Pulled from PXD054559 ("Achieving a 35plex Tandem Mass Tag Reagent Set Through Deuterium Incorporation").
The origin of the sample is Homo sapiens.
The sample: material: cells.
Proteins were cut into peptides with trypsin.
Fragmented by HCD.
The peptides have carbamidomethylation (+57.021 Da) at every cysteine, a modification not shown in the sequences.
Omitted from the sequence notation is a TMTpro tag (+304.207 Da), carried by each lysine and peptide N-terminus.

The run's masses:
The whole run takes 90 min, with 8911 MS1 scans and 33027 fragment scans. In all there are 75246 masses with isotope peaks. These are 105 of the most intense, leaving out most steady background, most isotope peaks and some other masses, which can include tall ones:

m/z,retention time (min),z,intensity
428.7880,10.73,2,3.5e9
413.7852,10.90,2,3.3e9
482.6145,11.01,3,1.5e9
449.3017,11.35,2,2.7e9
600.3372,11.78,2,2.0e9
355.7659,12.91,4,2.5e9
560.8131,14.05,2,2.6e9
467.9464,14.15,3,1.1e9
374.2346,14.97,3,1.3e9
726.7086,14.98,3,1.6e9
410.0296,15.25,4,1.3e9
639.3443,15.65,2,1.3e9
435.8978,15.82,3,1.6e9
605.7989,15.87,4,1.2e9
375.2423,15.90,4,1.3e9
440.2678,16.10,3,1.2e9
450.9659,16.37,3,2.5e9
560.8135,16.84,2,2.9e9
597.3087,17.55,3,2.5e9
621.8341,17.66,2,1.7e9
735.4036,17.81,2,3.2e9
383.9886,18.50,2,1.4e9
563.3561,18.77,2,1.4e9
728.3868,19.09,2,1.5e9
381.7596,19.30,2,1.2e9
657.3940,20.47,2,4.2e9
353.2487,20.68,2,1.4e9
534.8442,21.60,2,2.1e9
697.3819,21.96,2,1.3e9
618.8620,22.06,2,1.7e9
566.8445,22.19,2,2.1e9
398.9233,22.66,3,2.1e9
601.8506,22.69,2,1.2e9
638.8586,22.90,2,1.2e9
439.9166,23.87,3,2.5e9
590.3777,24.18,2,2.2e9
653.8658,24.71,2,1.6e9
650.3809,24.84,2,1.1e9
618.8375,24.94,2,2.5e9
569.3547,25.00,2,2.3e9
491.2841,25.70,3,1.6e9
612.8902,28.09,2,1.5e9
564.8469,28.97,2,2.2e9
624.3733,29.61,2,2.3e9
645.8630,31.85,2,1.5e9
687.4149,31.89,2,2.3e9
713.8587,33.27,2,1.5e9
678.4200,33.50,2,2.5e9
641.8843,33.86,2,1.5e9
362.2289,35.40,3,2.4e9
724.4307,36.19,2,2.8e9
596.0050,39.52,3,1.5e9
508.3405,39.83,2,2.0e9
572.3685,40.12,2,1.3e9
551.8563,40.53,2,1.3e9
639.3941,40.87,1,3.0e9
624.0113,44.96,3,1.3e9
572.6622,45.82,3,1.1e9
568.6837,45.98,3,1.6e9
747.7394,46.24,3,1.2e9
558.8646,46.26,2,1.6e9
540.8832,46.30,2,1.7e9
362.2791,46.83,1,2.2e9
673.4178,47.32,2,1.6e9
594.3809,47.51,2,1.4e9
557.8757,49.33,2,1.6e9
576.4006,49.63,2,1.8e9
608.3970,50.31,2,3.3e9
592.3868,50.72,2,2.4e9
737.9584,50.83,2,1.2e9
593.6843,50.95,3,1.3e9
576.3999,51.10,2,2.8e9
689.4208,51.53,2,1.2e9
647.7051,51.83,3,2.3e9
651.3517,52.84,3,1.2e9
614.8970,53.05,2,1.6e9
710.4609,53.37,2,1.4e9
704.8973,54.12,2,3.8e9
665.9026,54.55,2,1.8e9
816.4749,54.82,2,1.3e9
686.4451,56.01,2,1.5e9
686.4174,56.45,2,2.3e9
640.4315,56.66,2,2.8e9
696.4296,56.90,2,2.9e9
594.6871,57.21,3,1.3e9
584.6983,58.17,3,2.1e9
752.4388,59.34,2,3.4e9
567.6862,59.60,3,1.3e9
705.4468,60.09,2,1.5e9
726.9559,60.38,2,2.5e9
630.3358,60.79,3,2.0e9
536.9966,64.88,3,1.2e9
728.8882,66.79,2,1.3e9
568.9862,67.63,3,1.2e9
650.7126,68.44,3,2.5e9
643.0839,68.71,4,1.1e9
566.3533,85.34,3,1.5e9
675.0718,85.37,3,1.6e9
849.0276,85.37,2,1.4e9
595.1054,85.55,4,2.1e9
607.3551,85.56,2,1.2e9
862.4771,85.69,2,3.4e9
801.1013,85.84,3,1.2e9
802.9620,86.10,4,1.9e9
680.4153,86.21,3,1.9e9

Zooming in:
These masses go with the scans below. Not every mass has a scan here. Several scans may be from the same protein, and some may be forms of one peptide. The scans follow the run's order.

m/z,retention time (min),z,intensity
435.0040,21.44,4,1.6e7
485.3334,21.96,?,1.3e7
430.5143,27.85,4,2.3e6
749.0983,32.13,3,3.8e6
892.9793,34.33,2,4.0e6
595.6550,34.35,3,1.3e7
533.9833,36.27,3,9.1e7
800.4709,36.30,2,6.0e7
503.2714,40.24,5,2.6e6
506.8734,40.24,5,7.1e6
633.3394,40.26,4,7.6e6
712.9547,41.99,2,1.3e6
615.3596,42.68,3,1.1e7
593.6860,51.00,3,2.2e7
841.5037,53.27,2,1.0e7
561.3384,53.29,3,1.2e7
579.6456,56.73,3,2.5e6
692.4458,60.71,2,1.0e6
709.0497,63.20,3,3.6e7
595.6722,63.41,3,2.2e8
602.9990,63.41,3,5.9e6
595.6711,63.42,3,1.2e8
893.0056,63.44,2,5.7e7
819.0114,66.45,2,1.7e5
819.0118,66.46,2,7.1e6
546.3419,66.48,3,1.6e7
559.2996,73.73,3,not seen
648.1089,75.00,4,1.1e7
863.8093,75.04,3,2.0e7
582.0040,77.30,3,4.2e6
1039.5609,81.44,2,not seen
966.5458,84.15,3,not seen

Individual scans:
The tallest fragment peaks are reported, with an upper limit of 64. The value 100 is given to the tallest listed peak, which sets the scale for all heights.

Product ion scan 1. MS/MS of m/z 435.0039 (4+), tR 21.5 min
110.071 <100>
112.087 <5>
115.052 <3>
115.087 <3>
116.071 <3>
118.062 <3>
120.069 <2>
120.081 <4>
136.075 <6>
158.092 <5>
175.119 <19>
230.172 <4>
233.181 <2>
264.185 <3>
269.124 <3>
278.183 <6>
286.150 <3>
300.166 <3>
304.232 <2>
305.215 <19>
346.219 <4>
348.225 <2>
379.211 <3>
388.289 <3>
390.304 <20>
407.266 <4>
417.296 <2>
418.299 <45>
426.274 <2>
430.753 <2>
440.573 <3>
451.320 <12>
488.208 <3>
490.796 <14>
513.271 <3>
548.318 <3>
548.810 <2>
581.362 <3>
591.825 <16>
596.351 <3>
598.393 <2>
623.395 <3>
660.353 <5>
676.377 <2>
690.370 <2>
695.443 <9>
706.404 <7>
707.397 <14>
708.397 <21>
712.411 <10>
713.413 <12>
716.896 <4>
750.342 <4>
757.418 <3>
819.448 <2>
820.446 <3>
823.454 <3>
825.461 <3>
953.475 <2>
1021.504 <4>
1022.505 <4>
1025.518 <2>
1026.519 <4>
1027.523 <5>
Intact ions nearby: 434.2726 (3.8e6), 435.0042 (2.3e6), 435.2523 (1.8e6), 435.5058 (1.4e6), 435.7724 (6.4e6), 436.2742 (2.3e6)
ID: IHSDERPFK [99%]
Peak identities:
* 110.071 = H immonium
* 112.087 = R-NH3 immonium
* 120.081 = F immonium
* 278.183 = b2 2+
* 286.150 = int ER
* 305.215 = intact tag
* 348.225 = y3 2+
* 379.211 = b4 2+
* 390.304 = a1
* 418.299 = b1
* 426.274 = y4 2+
* 430.753 = p-NH3 4+
* 440.573 = y8 3+
* 451.320 = y1
* 488.208 = int SDER
* 490.796 = y5 2+
* 513.271 = b6-NH3 2+
* 548.318 = y6 2+
* 581.362 = y2-NH3
* 591.825 = y7 2+
* 598.393 = y2
* 660.353 = y8 2+
* 695.443 = y3
* 757.418 = b4

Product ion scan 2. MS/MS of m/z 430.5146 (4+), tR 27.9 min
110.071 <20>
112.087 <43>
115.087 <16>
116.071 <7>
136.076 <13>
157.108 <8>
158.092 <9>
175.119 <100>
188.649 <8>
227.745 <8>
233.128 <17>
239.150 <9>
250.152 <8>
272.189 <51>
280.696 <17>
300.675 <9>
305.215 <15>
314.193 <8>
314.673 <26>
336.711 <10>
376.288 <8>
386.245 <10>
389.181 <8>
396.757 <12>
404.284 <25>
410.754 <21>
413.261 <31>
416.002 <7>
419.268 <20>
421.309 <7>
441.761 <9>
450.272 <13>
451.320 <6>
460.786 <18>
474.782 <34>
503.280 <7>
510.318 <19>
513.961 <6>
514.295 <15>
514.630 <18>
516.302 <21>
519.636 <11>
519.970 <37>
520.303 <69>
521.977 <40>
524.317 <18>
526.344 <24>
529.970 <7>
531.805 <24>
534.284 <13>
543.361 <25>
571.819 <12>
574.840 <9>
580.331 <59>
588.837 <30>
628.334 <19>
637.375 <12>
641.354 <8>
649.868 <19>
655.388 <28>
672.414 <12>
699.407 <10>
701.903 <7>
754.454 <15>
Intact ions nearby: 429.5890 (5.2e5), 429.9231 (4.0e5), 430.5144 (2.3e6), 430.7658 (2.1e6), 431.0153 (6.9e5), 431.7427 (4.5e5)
ID: VRPYQVELVRR [99%]
Peak identities:
* 112.087 = R-NH3 immonium
* 136.076 = Y immonium
* 157.108 = y1-H2O
* 158.092 = y1-NH3
* 175.119 = y1
* 272.189 = y4 2+
* 280.696 = b2 2+
* 305.215 = intact tag
* 314.193 = y2-NH3
* 336.711 = y5 2+
* 376.288 = a1
* 386.245 = y6 2+
* 389.181 = int PYQ
* 404.284 = b1
* 410.754 = b4 2+
* 413.261 = y3-NH3
* 441.761 = y7-NH3 2+
* 450.272 = y7 2+
* 474.782 = b5 2+
* 524.317 = b6 2+
* 526.344 = y4-NH3
* 531.805 = y8 2+
* 543.361 = b2-NH3
* 571.819 = y9-NH3 2+
* 580.331 = y9 2+
* 588.837 = b7 2+
* 649.868 = y10-NH3 2+
* 655.388 = y5-NH3
* 672.414 = y5
* 754.454 = y6-NH3

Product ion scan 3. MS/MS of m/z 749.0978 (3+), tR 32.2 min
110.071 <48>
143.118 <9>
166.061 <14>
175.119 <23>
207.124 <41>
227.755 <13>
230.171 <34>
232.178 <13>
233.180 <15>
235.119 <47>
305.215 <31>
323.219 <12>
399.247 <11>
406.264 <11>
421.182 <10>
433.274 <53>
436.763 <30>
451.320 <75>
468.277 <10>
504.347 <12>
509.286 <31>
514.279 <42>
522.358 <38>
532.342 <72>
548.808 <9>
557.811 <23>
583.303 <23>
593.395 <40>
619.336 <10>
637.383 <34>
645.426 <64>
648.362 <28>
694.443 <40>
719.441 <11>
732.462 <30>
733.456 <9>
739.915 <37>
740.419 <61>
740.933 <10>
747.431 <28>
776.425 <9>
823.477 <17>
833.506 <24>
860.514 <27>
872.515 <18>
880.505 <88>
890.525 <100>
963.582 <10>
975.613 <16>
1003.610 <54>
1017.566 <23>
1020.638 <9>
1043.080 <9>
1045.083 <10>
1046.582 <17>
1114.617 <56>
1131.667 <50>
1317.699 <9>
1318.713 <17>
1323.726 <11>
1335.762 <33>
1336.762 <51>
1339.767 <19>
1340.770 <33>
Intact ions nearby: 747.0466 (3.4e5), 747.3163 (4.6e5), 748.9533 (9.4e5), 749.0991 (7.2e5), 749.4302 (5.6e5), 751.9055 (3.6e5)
ID: QVISTGIQPHGETAAK [99%]
Peak identities:
* 110.071 = H immonium
* 207.124 = int PH-CO
* 235.119 = int PH
* 305.215 = intact tag
* 421.182 = int PHGE
* 433.274 = b1
* 451.320 = y1
* 504.347 = a2
* 509.286 = y7 2+
* 522.358 = y2
* 532.342 = b2
* 548.808 = y8-H2O 2+
* 557.811 = y8 2+
* 593.395 = y3
* 645.426 = b3
* 694.443 = y4
* 732.462 = b4
* 776.425 = b12 2+
* 823.477 = y5
* 833.506 = b5
* 872.515 = b6-H2O
* 880.505 = y6
* 890.525 = b6
* 975.613 = a7
* 1003.610 = b7
* 1017.566 = y7
* 1114.617 = y8
* 1131.667 = b8

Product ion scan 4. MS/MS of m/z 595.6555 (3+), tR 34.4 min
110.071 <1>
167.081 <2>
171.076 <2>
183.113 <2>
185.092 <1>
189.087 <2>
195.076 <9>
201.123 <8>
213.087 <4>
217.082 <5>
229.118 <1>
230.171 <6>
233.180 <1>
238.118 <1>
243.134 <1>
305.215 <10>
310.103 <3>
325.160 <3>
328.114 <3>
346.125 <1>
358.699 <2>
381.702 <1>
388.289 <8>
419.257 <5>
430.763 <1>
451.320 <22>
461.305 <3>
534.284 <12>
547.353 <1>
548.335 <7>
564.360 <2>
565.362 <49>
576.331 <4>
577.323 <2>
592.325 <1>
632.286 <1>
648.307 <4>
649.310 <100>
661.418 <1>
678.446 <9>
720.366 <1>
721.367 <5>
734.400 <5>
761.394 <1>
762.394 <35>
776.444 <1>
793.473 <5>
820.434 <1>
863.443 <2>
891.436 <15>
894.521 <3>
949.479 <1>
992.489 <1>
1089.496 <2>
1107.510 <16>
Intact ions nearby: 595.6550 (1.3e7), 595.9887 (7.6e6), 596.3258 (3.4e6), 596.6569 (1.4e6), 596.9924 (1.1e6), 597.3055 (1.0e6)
ID: NDDIETDINK [99%]
Peak identities:
* 189.087 = int TD-CO
* 201.123 = int DI-CO
* 217.082 = int TD
* 229.118 = int DI
* 243.134 = int IE
* 305.215 = intact tag
* 328.114 = int ETD-H2O
* 346.125 = int ETD
* 419.257 = b1
* 451.320 = y1
* 534.284 = b2
* 547.353 = y2-H2O
* 548.335 = y2-NH3
* 565.362 = y2
* 632.286 = b3-NH3
* 649.310 = b3
* 661.418 = y3-NH3
* 678.446 = y3
* 734.400 = a4
* 762.394 = b4
* 776.444 = y4-NH3
* 793.473 = y4
* 863.443 = a5
* 891.436 = b5
* 894.521 = y5
* 992.489 = b6
* 1089.496 = b7-H2O
* 1107.510 = b7

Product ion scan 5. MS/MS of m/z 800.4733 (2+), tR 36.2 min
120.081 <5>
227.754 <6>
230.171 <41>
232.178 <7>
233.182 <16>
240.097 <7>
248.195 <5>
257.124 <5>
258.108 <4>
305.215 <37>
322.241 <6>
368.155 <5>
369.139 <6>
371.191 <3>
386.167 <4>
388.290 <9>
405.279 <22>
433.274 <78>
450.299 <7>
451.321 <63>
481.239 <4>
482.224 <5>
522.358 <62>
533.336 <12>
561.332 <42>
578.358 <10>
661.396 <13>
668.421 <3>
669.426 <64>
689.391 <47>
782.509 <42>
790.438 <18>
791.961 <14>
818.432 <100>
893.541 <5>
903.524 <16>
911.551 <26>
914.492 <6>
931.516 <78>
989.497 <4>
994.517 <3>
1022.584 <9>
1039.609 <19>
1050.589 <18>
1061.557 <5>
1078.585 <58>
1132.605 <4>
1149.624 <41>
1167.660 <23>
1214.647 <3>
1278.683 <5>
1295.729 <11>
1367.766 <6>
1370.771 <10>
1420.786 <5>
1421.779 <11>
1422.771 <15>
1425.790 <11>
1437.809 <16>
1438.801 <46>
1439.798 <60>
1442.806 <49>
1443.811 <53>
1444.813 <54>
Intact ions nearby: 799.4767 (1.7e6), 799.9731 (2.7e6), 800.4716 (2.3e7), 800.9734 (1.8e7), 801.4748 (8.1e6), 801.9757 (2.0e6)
ID: QQQELFAK [99%]
Peak identities:
* 120.081 = F immonium
* 240.097 = int QE-H2O
* 257.124 = int QQ
* 258.108 = int QE
* 305.215 = intact tag
* 368.155 = int QQE-H2O
* 371.191 = int QEL
* 386.167 = int QQE
* 405.279 = a1
* 433.274 = b1
* 451.321 = y1
* 522.358 = y2
* 533.336 = a2
* 561.332 = b2
* 661.396 = a3
* 669.426 = y3
* 689.391 = b3
* 782.509 = y4
* 790.438 = a4
* 791.961 = p-NH3 2+
* 818.432 = b4
* 893.541 = y5-H2O
* 903.524 = a5
* 911.551 = y5
* 914.492 = b5-NH3
* 931.516 = b5
* 1022.584 = y6-NH3
* 1039.609 = y6
* 1050.589 = a6
* 1061.557 = b6-NH3
* 1078.585 = b6
* 1132.605 = b7-NH3
* 1149.624 = b7
* 1167.660 = y7

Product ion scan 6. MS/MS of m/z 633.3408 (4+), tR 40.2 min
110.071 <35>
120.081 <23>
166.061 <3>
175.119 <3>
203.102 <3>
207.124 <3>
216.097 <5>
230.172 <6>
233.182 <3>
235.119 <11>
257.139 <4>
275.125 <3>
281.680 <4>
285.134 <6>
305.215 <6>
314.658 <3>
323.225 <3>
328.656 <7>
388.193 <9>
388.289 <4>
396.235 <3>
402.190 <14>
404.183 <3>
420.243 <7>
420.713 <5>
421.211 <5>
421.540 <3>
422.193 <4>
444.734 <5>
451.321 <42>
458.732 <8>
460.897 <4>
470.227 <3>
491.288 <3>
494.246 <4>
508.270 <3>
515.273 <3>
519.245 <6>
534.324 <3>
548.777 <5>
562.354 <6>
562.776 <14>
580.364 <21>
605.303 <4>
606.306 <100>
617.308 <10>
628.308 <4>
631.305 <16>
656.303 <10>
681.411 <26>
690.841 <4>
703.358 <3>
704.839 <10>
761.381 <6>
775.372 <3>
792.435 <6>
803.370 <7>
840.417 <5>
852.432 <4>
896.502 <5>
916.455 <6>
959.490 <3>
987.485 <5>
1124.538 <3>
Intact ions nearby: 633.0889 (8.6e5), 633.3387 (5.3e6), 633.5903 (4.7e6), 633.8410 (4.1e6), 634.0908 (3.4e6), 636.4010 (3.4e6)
ID: DADPHFHHFLLSQTEK [99%]
Peak identities:
* 110.071 = H immonium
* 120.081 = F immonium
* 207.124 = int PH-CO
* 216.097 = int SQ
* 235.119 = int PH
* 257.139 = int HF-CO
* 275.125 = int HH
* 281.680 = y2-H2O 2+
* 285.134 = int HF
* 305.215 = intact tag
* 396.235 = y4-H2O 2+
* 420.243 = b1
* 420.713 = b5 2+
* 421.211 = b5 2+ iso1
* 422.193 = int HFH
* 451.321 = y1
* 470.227 = b9 3+
* 494.246 = b6 2+
* 519.245 = int PHFH
* 562.354 = y2-H2O
* 562.776 = b7 2+
* 580.364 = y2
* 606.306 = b3
* 631.305 = b8 2+
* 656.303 = int PHFHH
* 681.411 = y3
* 703.358 = b4
* 704.839 = b9 2+
* 761.381 = b10 2+
* 792.435 = y4-NH3
* 803.370 = int PHFHHF
* 840.417 = b5
* 852.432 = b12-H2O 2+
* 896.502 = y5
* 959.490 = a6
* 987.485 = b6
* 1124.538 = b7

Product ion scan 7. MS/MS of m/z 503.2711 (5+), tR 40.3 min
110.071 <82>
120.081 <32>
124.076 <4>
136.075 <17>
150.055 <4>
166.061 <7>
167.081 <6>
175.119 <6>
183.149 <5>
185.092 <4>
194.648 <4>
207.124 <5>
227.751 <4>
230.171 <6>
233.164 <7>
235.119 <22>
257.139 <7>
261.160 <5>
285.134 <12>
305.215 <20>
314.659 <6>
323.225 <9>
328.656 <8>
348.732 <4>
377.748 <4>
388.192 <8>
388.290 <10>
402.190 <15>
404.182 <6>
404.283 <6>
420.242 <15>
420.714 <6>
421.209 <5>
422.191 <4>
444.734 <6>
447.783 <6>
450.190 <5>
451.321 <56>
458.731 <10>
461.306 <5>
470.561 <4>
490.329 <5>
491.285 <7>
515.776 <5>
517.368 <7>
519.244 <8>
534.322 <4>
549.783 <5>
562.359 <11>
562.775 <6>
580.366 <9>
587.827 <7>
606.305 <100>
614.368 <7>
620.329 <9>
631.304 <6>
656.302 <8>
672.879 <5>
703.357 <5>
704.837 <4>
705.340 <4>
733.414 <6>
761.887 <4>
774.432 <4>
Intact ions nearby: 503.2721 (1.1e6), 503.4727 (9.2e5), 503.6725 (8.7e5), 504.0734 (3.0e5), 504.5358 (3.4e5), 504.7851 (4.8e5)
Compared with scan 6, this peptide measures about 18.01 Da lighter. Shared peaks include scan 6's b3, b4, b5 2+, b7 2+, b8 2+, b9 2+, y1 and y2.
ID: DADPHFHHFLLSQT[-18.0106]EK [70%]; DADPHFHHFLLS[-18.0106]QTEK [10%]; DADPHFHHFLLSQTE[-18.0106]K [5%]
The peaks do not settle the modification site.
Peak identities for the leading candidate:
* 110.071 = H immonium
* 120.081 = F immonium
* 207.124 = int PH-CO
* 233.164 = int FL-CO
* 235.119 = int PH
* 257.139 = int HF-CO
* 261.160 = int FL
* 285.134 = int HF
* 305.215 = intact tag
* 420.242 = b1
* 420.714 = b5 2+
* 421.209 = b8 3+
* 422.191 = int HFH
* 451.321 = y1
* 491.285 = b2
* 519.244 = int PHFH
* 562.359 = y2-H2O
* 562.775 = b7 2+
* 580.366 = y2
* 606.305 = b3
* 631.304 = b8 2+
* 703.357 = b4
* 704.837 = b9 2+
* 705.340 = b9 2+ iso1
* 774.432 = y4-NH3

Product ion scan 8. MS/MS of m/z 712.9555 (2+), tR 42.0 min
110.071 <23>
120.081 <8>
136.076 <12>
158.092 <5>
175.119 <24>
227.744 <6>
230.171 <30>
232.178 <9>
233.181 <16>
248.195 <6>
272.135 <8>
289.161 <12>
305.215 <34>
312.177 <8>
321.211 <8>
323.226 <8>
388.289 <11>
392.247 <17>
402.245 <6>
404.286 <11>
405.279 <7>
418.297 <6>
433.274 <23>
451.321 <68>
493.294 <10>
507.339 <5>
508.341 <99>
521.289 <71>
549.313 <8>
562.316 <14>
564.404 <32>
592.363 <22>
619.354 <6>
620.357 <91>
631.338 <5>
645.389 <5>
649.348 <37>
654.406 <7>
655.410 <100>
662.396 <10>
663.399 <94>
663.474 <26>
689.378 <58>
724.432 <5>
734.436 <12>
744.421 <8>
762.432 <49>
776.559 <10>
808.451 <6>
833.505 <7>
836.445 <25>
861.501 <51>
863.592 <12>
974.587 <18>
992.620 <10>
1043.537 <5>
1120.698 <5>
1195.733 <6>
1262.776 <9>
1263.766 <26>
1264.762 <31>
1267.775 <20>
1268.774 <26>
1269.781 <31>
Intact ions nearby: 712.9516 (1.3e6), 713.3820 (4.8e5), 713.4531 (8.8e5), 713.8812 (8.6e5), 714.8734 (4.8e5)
ID: QESIVLK [99%]
Peak identities:
* 305.215 = intact tag
* 405.279 = a1
* 433.274 = b1
* 451.321 = y1
* 562.316 = b2
* 564.404 = y2
* 631.338 = b3-H2O
* 649.348 = b3
* 663.474 = y3
* 734.436 = a4
* 744.421 = b4-H2O
* 762.432 = b4
* 776.559 = y4
* 833.505 = a5
* 861.501 = b5
* 863.592 = y5
* 974.587 = b6

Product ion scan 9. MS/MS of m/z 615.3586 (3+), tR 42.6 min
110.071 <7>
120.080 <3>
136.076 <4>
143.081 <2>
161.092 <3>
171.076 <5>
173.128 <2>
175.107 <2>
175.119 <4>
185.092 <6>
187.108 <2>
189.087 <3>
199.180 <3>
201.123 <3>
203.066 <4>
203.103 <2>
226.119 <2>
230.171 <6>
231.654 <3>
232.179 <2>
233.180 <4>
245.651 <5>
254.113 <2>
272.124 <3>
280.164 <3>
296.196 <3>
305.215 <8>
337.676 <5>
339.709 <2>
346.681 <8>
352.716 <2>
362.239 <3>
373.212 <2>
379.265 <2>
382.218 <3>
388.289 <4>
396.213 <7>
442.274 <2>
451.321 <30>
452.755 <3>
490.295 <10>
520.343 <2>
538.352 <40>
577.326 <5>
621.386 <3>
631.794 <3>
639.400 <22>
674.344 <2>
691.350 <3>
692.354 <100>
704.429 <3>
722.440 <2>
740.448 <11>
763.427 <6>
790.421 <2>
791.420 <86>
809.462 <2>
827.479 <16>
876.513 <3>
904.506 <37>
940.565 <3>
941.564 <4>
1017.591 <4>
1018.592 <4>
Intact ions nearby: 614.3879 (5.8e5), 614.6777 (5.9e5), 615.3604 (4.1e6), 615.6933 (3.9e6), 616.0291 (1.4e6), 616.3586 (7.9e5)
ID: GQSDVLLSTTSK [99%]
Peak identities:
* 161.092 = int ST-CO
* 171.076 = int ST-H2O
* 173.128 = int LS-CO
* 175.107 = int TT-CO
* 185.092 = int TT-H2O
* 189.087 = int ST
* 201.123 = int LS
* 203.066 = int SD
* 203.103 = int TT
* 305.215 = intact tag
* 362.239 = b1
* 451.321 = y1
* 490.295 = b2
* 520.343 = y2-H2O
* 538.352 = y2
* 577.326 = b3
* 621.386 = y3-H2O
* 639.400 = y3
* 674.344 = b4-H2O
* 692.354 = b4
* 722.440 = y4-H2O
* 740.448 = y4
* 763.427 = a5
* 791.420 = b5
* 809.462 = y5-H2O
* 827.479 = y5
* 876.513 = a6
* 904.506 = b6
* 940.565 = y6
* 1017.591 = b7
* 1018.592 = b7 iso1

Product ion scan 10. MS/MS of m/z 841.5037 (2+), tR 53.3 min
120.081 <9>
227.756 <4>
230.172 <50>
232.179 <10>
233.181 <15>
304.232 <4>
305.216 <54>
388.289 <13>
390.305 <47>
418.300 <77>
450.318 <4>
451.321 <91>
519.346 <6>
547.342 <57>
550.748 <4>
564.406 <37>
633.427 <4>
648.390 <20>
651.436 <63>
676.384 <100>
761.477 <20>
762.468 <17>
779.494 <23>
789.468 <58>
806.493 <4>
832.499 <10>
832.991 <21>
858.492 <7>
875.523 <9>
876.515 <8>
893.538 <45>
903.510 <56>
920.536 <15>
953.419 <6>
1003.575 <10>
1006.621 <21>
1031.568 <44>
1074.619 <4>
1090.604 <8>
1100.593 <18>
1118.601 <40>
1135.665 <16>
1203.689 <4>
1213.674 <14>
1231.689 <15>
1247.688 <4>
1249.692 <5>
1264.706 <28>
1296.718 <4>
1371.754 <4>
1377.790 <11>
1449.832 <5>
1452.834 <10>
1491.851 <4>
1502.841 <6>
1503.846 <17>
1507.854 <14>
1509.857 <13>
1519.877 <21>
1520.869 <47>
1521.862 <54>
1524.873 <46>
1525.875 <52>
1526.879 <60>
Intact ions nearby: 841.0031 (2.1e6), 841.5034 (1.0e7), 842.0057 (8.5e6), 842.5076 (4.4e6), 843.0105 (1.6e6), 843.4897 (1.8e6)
ID: IEELNQSLK [99%]
Peak identities:
* 305.216 = intact tag
* 390.305 = a1
* 418.300 = b1
* 451.321 = y1
* 519.346 = a2
* 547.342 = b2
* 564.406 = y2
* 633.427 = y3-H2O
* 648.390 = a3
* 651.436 = y3
* 676.384 = b3
* 761.477 = y4-H2O
* 762.468 = y4-NH3
* 779.494 = y4
* 789.468 = b4
* 832.499 = p-H2O 2+
* 832.991 = p-NH3 2+
* 875.523 = y5-H2O
* 876.515 = y5-NH3
* 893.538 = y5
* 903.510 = b5
* 1003.575 = a6
* 1006.621 = y6
* 1031.568 = b6
* 1090.604 = a7
* 1100.593 = b7-H2O
* 1118.601 = b7
* 1135.665 = y7
* 1203.689 = a8
* 1213.674 = b8-H2O
* 1231.689 = b8
* 1247.688 = y8-NH3
* 1264.706 = y8

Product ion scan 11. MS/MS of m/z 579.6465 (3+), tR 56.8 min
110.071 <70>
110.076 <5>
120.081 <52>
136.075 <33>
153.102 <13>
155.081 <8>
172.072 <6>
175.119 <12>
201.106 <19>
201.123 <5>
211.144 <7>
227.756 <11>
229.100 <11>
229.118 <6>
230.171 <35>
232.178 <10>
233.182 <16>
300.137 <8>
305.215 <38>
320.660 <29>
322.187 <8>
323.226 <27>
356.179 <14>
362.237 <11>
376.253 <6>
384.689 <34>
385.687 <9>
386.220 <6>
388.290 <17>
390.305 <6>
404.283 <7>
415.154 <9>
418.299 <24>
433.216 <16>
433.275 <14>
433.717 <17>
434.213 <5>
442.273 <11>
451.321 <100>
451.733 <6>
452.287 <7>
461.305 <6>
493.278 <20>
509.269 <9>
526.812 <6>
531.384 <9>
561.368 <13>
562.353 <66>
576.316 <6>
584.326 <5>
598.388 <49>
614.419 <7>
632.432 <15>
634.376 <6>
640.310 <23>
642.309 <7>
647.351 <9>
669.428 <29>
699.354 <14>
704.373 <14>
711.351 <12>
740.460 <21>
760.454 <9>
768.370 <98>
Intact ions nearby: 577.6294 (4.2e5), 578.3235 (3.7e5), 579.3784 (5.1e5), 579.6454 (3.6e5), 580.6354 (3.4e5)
ID: GMM[+15.9949]AGPMAAFK as its M+1 isotope [85%]; GM[+15.9949]MAGPMAAFK as its M+1 isotope [15%]
The peaks do not settle the modification site.
Peak identities for the leading candidate:
* 120.081 = F immonium
* 300.137 = int PMA
* 305.215 = intact tag
* 362.237 = b1
* 451.321 = y1
* 493.278 = b2
* 576.316 = b3-CH4SO
* 598.388 = y2
* 640.310 = b3
* 647.351 = b4-CH4SO
* 669.428 = y3
* 704.373 = b5-CH4SO
* 711.351 = b4
* 740.460 = y4
* 768.370 = b5

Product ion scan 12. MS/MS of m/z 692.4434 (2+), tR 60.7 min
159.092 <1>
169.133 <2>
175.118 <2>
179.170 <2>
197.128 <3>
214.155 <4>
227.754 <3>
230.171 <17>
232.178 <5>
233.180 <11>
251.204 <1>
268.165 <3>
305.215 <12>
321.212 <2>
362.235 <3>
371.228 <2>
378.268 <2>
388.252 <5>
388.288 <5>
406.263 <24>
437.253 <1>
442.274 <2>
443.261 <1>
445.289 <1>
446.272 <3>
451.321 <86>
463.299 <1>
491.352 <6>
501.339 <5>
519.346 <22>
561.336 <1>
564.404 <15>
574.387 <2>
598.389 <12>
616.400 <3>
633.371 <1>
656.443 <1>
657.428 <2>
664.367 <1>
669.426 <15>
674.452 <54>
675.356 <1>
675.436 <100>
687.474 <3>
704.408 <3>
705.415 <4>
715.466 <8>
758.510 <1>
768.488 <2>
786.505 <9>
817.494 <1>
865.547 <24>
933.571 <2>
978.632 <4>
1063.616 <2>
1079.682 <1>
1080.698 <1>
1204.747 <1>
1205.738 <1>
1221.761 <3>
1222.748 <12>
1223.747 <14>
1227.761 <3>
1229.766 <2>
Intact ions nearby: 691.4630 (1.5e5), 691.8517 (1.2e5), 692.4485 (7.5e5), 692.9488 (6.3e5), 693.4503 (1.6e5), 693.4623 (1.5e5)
ID: TLPVAFK [99%]
Peak identities:
* 169.133 = int PV-CO
* 197.128 = int PV
* 268.165 = int PVA
* 305.215 = intact tag
* 378.268 = a1
* 406.263 = b1
* 451.321 = y1
* 491.352 = a2
* 501.339 = b2-H2O
* 519.346 = b2
* 598.389 = y2
* 616.400 = b3
* 669.426 = y3
* 687.474 = a4
* 715.466 = b4
* 758.510 = a5
* 768.488 = y4
* 786.505 = b5
* 865.547 = y5
* 933.571 = b6
* 978.632 = y6

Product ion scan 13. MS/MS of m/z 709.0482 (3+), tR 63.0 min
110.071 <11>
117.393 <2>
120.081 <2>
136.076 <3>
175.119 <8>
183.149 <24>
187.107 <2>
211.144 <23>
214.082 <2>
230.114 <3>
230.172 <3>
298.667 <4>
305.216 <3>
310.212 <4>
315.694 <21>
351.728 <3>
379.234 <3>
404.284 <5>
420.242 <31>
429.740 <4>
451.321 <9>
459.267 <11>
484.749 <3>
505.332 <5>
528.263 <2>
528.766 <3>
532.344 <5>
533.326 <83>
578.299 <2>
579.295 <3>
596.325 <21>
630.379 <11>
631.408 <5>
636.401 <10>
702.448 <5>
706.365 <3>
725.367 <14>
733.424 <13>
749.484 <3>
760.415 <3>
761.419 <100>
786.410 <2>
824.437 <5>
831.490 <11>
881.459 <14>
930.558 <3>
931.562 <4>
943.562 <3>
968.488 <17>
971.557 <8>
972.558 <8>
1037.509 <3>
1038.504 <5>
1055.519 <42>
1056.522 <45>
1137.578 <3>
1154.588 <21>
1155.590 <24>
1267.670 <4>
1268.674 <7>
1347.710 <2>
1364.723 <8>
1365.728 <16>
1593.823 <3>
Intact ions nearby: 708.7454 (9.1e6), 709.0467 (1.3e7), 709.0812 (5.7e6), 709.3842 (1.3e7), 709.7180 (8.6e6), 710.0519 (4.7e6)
ID: DIPMPLVSSGVEHGNLR [99%]
Peak identities:
* 110.071 = H immonium
* 175.119 = y1
* 183.149 = int IP-CO
* 187.107 = int VS
* 211.144 = int IP
* 298.667 = y5 2+
* 305.216 = intact tag
* 310.212 = int PLV
* 420.242 = b1
* 459.267 = y4
* 484.749 = y9 2+
* 505.332 = a2
* 528.263 = y10 2+
* 533.326 = b2
* 579.295 = y5-NH3
* 596.325 = y5
* 630.379 = b3
* 725.367 = y6
* 733.424 = a4
* 761.419 = b4
* 824.437 = y7
* 881.459 = y8
* 943.562 = a6
* 968.488 = y9
* 971.557 = b6
* 972.558 = b6 iso1
* 1037.509 = y10-H2O
* 1038.504 = y10-NH3
* 1055.519 = y10
* 1056.522 = y10 iso1
* 1154.588 = y11
* 1155.590 = y11 iso1
* 1267.670 = y12
* 1347.710 = y13-NH3
* 1364.723 = y13

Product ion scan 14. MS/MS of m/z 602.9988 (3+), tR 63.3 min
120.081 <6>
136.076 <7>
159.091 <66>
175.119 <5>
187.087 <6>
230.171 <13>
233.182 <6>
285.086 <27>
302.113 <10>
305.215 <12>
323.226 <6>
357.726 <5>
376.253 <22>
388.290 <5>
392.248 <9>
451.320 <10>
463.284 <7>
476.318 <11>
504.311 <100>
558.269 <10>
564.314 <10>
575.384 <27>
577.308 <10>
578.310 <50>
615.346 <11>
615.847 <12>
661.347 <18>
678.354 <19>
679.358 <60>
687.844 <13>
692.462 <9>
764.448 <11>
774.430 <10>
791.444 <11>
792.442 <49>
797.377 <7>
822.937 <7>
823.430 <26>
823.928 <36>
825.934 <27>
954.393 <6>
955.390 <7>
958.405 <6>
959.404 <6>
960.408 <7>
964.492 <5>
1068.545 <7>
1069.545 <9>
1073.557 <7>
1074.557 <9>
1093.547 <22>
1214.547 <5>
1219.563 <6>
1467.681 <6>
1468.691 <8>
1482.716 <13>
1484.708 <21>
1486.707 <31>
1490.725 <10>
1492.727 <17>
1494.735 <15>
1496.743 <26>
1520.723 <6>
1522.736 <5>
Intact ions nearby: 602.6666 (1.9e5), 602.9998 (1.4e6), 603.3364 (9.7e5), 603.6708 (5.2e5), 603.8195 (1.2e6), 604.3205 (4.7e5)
ID: SADTLWDIQK with a sodium ion in place of a proton (+21.982 Da) (unlocalised) [90%]
Peak identities:
* 159.091 = W immonium
* 305.215 = intact tag
* 392.248 = b1
* 451.320 = y1
* 463.284 = b2
* 578.310 = b3
* 615.346 = y7 2+
* 615.847 = y7 2+ iso1
* 661.347 = b4-H2O
* 679.358 = b4
* 692.462 = y3
* 764.448 = a5
* 774.430 = b5-H2O
* 792.442 = b5

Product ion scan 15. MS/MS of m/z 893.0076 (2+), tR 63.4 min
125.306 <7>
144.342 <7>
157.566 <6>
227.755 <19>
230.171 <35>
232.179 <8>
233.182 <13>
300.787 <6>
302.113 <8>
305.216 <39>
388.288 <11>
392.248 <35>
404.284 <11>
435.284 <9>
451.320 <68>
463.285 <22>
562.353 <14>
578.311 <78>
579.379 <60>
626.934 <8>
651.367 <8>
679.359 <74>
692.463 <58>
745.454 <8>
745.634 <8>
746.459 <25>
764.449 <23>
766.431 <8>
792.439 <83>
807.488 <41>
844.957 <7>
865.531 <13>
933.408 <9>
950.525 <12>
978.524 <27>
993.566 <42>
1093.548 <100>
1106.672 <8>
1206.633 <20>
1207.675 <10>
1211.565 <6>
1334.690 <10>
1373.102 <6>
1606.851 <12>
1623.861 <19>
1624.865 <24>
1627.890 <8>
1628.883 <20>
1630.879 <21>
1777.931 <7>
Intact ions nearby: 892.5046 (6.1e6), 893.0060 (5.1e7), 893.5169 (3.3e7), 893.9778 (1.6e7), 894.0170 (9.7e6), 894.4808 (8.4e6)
Compared with scan 14, this peptide measures about 21.97 Da lighter. The peaks in common include scan 14's b1, b2, b3, b4, b5, y1 and y3.
ID: SADTLWDIQK [99%]
Peak identities:
* 302.113 = int WD
* 305.216 = intact tag
* 392.248 = b1
* 451.320 = y1
* 463.285 = b2
* 562.353 = y2-NH3
* 578.311 = b3
* 579.379 = y2
* 651.367 = a4
* 679.359 = b4
* 692.463 = y3
* 764.449 = a5
* 792.439 = b5
* 807.488 = y4
* 950.525 = a6
* 978.524 = b6
* 993.566 = y5
* 1093.548 = b7
* 1206.633 = b8
* 1334.690 = b9

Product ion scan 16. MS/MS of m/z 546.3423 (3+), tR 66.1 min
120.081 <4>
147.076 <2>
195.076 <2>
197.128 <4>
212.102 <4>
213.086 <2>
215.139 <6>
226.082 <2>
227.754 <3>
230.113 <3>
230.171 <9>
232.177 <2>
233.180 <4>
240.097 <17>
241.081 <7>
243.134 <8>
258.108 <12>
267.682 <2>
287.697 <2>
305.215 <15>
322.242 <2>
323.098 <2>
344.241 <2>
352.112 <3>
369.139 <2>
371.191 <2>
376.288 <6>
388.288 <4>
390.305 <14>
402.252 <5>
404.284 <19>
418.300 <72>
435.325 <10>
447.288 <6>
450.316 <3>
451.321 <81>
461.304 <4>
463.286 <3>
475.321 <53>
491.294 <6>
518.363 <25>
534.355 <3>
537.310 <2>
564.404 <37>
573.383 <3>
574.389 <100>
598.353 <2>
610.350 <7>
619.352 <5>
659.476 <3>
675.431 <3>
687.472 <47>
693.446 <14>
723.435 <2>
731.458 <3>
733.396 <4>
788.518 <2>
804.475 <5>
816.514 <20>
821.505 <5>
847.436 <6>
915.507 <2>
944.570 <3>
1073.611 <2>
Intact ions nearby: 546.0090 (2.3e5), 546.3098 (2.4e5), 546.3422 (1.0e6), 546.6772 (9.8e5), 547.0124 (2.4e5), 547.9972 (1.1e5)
ID: VAVLEQEIK [99%]
Peak identities:
* 215.139 = int LE-CO
* 230.113 = int EQ-CO
* 240.097 = int EQ-H2O
* 243.134 = int LE
* 258.108 = int EQ
* 305.215 = intact tag
* 371.191 = int LEQ
* 376.288 = a1
* 402.252 = y4-H2O 2+
* 404.284 = b1
* 451.321 = y1
* 475.321 = b2
* 564.404 = y2
* 574.389 = b3
* 659.476 = a4
* 675.431 = y3-H2O
* 687.472 = b4
* 693.446 = y3
* 788.518 = a5
* 804.475 = y4-NH3
* 816.514 = b5
* 821.505 = y4
* 944.570 = b6
* 1073.611 = b7

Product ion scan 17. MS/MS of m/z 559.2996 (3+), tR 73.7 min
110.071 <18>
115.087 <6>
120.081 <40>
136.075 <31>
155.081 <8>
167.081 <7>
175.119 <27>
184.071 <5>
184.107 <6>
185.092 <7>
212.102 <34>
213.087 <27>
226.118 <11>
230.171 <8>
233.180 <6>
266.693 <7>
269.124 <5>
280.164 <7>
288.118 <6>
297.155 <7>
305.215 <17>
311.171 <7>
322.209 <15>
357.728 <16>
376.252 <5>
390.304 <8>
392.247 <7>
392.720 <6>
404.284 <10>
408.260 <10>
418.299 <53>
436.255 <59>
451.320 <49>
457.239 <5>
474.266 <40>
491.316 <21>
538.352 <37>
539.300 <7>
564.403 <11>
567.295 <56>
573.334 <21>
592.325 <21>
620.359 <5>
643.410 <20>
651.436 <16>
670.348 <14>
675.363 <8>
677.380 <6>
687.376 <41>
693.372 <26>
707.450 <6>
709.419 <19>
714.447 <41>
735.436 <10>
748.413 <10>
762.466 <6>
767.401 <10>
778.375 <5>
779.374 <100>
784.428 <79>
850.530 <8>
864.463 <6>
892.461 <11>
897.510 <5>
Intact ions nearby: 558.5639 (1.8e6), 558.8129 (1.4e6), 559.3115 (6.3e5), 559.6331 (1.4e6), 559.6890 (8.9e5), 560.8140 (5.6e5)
ID: MMPDLPNVGLER [99%]
Peak identities:
* 175.119 = y1
* 184.107 = int PN-CO
* 185.092 = int PD-CO
* 212.102 = int PN
* 213.087 = int PD
* 305.215 = intact tag
* 311.171 = int PNV
* 392.720 = y7 2+
* 408.260 = a1
* 436.255 = b1
* 457.239 = y4-NH3
* 474.266 = y4
* 539.300 = a2
* 567.295 = b2
* 573.334 = y5
* 670.348 = y6-NH3
* 687.376 = y6
* 767.401 = y7-NH3
* 779.374 = b4
* 784.428 = y7
* 864.463 = a5
* 892.461 = b5
* 897.510 = y8

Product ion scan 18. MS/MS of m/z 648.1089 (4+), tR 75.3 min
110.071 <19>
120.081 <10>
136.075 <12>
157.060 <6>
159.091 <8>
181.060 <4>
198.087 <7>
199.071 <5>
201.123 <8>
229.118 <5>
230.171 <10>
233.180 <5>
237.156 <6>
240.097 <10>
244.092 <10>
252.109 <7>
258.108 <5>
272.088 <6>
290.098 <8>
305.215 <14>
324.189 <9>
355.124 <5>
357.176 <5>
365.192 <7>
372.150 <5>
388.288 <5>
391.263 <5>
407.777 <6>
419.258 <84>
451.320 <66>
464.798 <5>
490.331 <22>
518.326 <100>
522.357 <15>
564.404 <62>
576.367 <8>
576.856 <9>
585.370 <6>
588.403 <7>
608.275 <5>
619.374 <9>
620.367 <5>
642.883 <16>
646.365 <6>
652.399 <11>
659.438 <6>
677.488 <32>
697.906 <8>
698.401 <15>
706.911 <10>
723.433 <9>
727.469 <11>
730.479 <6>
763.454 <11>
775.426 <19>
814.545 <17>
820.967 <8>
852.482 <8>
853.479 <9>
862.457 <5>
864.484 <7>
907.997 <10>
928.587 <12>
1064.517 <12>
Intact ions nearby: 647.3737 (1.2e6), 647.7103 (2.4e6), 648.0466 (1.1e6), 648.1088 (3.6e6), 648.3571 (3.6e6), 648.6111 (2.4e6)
ID: NVEQSSDLQDQLNHLLK [99%]
Peak identities:
* 110.071 = H immonium
* 201.123 = int VE-CO
* 229.118 = int VE
* 240.097 = int EQ-H2O
* 244.092 = int QD
* 252.109 = int NH
* 258.108 = int EQ
* 272.088 = int SSD-H2O
* 290.098 = int SSD
* 305.215 = intact tag
* 357.176 = int VEQ
* 365.192 = int LNH
* 372.150 = int QDQ
* 391.263 = a1
* 407.777 = y4 2+
* 419.258 = b1
* 451.320 = y1
* 464.798 = y5 2+
* 490.331 = a2
* 518.326 = b2
* 564.404 = y2
* 576.856 = y7-NH3 2+
* 585.370 = y7 2+
* 619.374 = a3
* 642.883 = y8 2+
* 677.488 = y3
* 697.906 = y9-H2O 2+
* 698.401 = y9-NH3 2+
* 706.911 = y9 2+
* 763.454 = y10 2+
* 775.426 = b4
* 814.545 = y4
* 820.967 = y11 2+
* 862.457 = b5
* 864.484 = y12 2+
* 907.997 = y13 2+
* 928.587 = y5
* 1064.517 = b7
Apparently also in the isolation window: SFIAEM[+15.9949]TIYIK (3+), giving b3 652.399, b4 723.433, y3 727.469, b5 852.482

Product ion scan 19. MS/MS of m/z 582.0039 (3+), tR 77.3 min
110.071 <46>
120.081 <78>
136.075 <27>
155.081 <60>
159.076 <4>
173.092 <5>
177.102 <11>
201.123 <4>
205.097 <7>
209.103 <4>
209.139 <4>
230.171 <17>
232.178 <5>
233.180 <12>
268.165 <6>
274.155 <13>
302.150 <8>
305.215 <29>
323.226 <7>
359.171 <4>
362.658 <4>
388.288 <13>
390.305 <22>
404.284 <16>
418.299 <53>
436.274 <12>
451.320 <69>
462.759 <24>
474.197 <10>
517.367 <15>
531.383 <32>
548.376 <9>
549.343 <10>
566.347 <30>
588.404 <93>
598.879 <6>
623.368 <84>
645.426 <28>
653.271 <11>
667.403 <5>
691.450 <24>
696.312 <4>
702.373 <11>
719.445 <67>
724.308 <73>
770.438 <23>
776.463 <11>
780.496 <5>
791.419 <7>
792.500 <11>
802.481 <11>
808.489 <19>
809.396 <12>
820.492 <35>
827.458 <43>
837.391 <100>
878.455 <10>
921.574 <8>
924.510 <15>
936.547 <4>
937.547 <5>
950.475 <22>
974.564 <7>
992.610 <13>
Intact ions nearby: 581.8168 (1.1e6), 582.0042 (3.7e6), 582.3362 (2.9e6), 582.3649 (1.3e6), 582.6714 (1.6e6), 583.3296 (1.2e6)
ID: ILGMTPGFGDK [99%]
Peak identities:
* 120.081 = F immonium
* 155.081 = int PG
* 177.102 = int GF-CO
* 205.097 = int GF
* 302.150 = int PGF
* 305.215 = intact tag
* 359.171 = int PGFG
* 390.305 = a1
* 418.299 = b1
* 451.320 = y1
* 462.759 = y6 2+
* 474.197 = int PGFGD
* 531.383 = b2
* 566.347 = y2
* 588.404 = b3
* 623.368 = y3
* 691.450 = a4
* 719.445 = b4
* 770.438 = y4
* 792.500 = a5
* 802.481 = b5-H2O
* 820.492 = b5
* 827.458 = y5
* 924.510 = y6
* 974.564 = b7

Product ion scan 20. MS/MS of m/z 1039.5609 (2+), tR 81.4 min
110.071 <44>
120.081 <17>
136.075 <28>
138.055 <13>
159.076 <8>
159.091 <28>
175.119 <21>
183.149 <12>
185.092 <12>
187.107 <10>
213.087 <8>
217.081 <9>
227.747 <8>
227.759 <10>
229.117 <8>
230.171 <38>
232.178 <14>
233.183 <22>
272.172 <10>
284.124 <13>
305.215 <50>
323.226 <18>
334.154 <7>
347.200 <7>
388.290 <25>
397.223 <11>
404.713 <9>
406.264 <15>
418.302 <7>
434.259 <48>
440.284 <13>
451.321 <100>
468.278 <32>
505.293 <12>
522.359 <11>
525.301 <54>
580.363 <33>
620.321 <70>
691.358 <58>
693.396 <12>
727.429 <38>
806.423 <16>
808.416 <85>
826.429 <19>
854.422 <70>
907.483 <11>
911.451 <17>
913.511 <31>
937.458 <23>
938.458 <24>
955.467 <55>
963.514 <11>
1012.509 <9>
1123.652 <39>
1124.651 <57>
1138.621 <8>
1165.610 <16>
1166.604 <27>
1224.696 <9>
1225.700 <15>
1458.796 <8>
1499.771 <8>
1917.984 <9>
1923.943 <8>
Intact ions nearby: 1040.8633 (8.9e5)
ID: EADAYTPLWFEK [99%]
Peak identities:
* 120.081 = F immonium
* 136.075 = Y immonium
* 159.091 = W immonium
* 305.215 = intact tag
* 334.154 = int WF
* 397.223 = int PLW
* 406.264 = a1
* 434.259 = b1
* 451.321 = y1
* 505.293 = b2
* 580.363 = y2
* 620.321 = b3
* 691.358 = b4
* 727.429 = y3
* 826.429 = a5
* 854.422 = b5
* 913.511 = y4
* 937.458 = b6-H2O
* 938.458 = b6-H2O iso1
* 955.467 = b6
* 1123.652 = y6
* 1165.610 = b8
* 1224.696 = y7
* 1458.796 = y9

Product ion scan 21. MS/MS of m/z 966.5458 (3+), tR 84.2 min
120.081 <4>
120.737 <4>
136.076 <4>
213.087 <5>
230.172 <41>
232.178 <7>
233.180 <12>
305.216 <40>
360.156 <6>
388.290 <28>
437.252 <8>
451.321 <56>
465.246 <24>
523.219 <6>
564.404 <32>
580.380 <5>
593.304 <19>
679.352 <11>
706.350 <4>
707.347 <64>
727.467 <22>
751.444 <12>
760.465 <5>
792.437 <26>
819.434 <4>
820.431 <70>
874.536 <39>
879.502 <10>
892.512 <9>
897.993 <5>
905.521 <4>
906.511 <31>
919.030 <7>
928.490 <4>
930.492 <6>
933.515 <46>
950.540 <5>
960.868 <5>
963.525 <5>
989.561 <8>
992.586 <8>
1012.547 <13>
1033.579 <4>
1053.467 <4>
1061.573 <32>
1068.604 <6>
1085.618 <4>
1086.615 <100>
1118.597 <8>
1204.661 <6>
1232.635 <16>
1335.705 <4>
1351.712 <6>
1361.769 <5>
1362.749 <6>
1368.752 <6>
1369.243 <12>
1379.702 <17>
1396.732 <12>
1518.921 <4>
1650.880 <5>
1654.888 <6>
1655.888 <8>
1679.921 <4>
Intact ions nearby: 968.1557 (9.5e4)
ID: CQNILQGNFKPDFYLK [99%]
Peak identities:
* 120.081 = F immonium
* 136.076 = Y immonium
* 213.087 = int PD
* 305.216 = intact tag
* 360.156 = int PDF
* 437.252 = a1
* 451.321 = y1
* 465.246 = b1
* 523.219 = int PDFY
* 564.404 = y2
* 580.380 = int FK
* 593.304 = b2
* 679.352 = a3
* 707.347 = b3
* 727.467 = y3
* 751.444 = y7-NH3 2+
* 792.437 = a4
* 820.431 = b4
* 874.536 = y4
* 897.993 = b10-NH3 2+
* 905.521 = a5
* 906.511 = b10 2+
* 919.030 = y10 2+
* 933.515 = b5
* 960.868 = p-NH3 3+
* 989.561 = y5
* 1012.547 = b12 2+
* 1033.579 = a6
* 1061.573 = b6
* 1068.604 = y6-H2O
* 1086.615 = y6
* 1118.597 = b7
* 1232.635 = b8
* 1351.712 = a9
* 1379.702 = b9
* 1518.921 = y7

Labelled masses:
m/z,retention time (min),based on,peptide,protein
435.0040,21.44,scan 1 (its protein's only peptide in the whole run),IHSDERPFK,ZFP64 (rests on one peptide)
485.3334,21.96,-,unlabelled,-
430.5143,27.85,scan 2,VRPYQVELVRR,ELP3
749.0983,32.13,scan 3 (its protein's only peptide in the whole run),QVISTGIQPHGETAAK,ZKSCAN8 (rests on one peptide)
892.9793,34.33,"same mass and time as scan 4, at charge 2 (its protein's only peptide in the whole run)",NDDIETDINK,AGTPBP1 (rests on one peptide)
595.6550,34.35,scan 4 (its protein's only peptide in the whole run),NDDIETDINK,AGTPBP1 (rests on one peptide)
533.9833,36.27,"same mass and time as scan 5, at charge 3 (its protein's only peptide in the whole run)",QQQELFAK,DR1 (rests on one peptide)
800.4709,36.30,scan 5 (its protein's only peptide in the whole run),QQQELFAK,DR1 (rests on one peptide)
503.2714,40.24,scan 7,DADPHFHHFLLSQT[-18.0106]EK (site uncertain),GLYR1
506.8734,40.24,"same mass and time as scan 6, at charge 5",DADPHFHHFLLSQTEK,GLYR1
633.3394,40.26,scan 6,DADPHFHHFLLSQTEK,GLYR1
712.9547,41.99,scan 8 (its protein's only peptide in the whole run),QESIVLK,SMARCAD1 (rests on one peptide)
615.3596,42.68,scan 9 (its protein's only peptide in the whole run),GQSDVLLSTTSK,AFTPH (rests on one peptide)
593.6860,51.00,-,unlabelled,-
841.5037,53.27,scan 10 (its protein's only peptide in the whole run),IEELNQSLK,VPS35L (rests on one peptide)
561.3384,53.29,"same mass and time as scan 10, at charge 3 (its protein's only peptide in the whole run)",IEELNQSLK,VPS35L (rests on one peptide)
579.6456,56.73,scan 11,GMM[+15.9949]AGPMAAFK as its M+1 isotope (site uncertain),GLYR1
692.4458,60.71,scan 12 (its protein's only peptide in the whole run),TLPVAFK,RUNX2 (or a close relative) (rests on one peptide)
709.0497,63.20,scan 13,DIPMPLVSSGVEHGNLR,ELP3
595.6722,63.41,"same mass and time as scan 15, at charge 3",SADTLWDIQK,LDHB
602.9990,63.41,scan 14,"SADTLWDIQK and a sodium ion in place of a proton (+21.982 Da), position not fixed by the fragments",LDHB
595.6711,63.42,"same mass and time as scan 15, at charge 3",SADTLWDIQK,LDHB
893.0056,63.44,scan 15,SADTLWDIQK,LDHB
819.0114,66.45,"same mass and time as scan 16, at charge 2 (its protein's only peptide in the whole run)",VAVLEQEIK,SASS6 (rests on one peptide)
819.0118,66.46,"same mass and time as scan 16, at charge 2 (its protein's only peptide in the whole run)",VAVLEQEIK,SASS6 (rests on one peptide)
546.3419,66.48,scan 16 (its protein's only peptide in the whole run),VAVLEQEIK,SASS6 (rests on one peptide)
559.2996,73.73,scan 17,MMPDLPNVGLER,ELP3
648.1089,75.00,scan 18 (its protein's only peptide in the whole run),NVEQSSDLQDQLNHLLK,BORCS7 (rests on one peptide)
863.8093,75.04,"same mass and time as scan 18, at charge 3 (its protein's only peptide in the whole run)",NVEQSSDLQDQLNHLLK,BORCS7 (rests on one peptide)
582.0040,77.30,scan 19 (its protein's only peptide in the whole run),ILGMTPGFGDK,GLUD1 (rests on one peptide)
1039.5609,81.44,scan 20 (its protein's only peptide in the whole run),EADAYTPLWFEK,OSBP2 (rests on one peptide)
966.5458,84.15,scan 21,CQNILQGNFKPDFYLK,GLYR1

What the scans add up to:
- Scans 2, 13 and 17: 3 peptides of Elongator complex protein 3 (ELP3, Q9H9T3). These scans cover residues 285-296, 368-384 and 415-425 of its 547 residues.
- Scans 6, 7, 11 and 21: 3 peptides of Cytokine-like nuclear factor N-PAC (GLYR1, Q49A26). These scans cover residues 191-201, 212-227 and 486-501 of its 553 residues.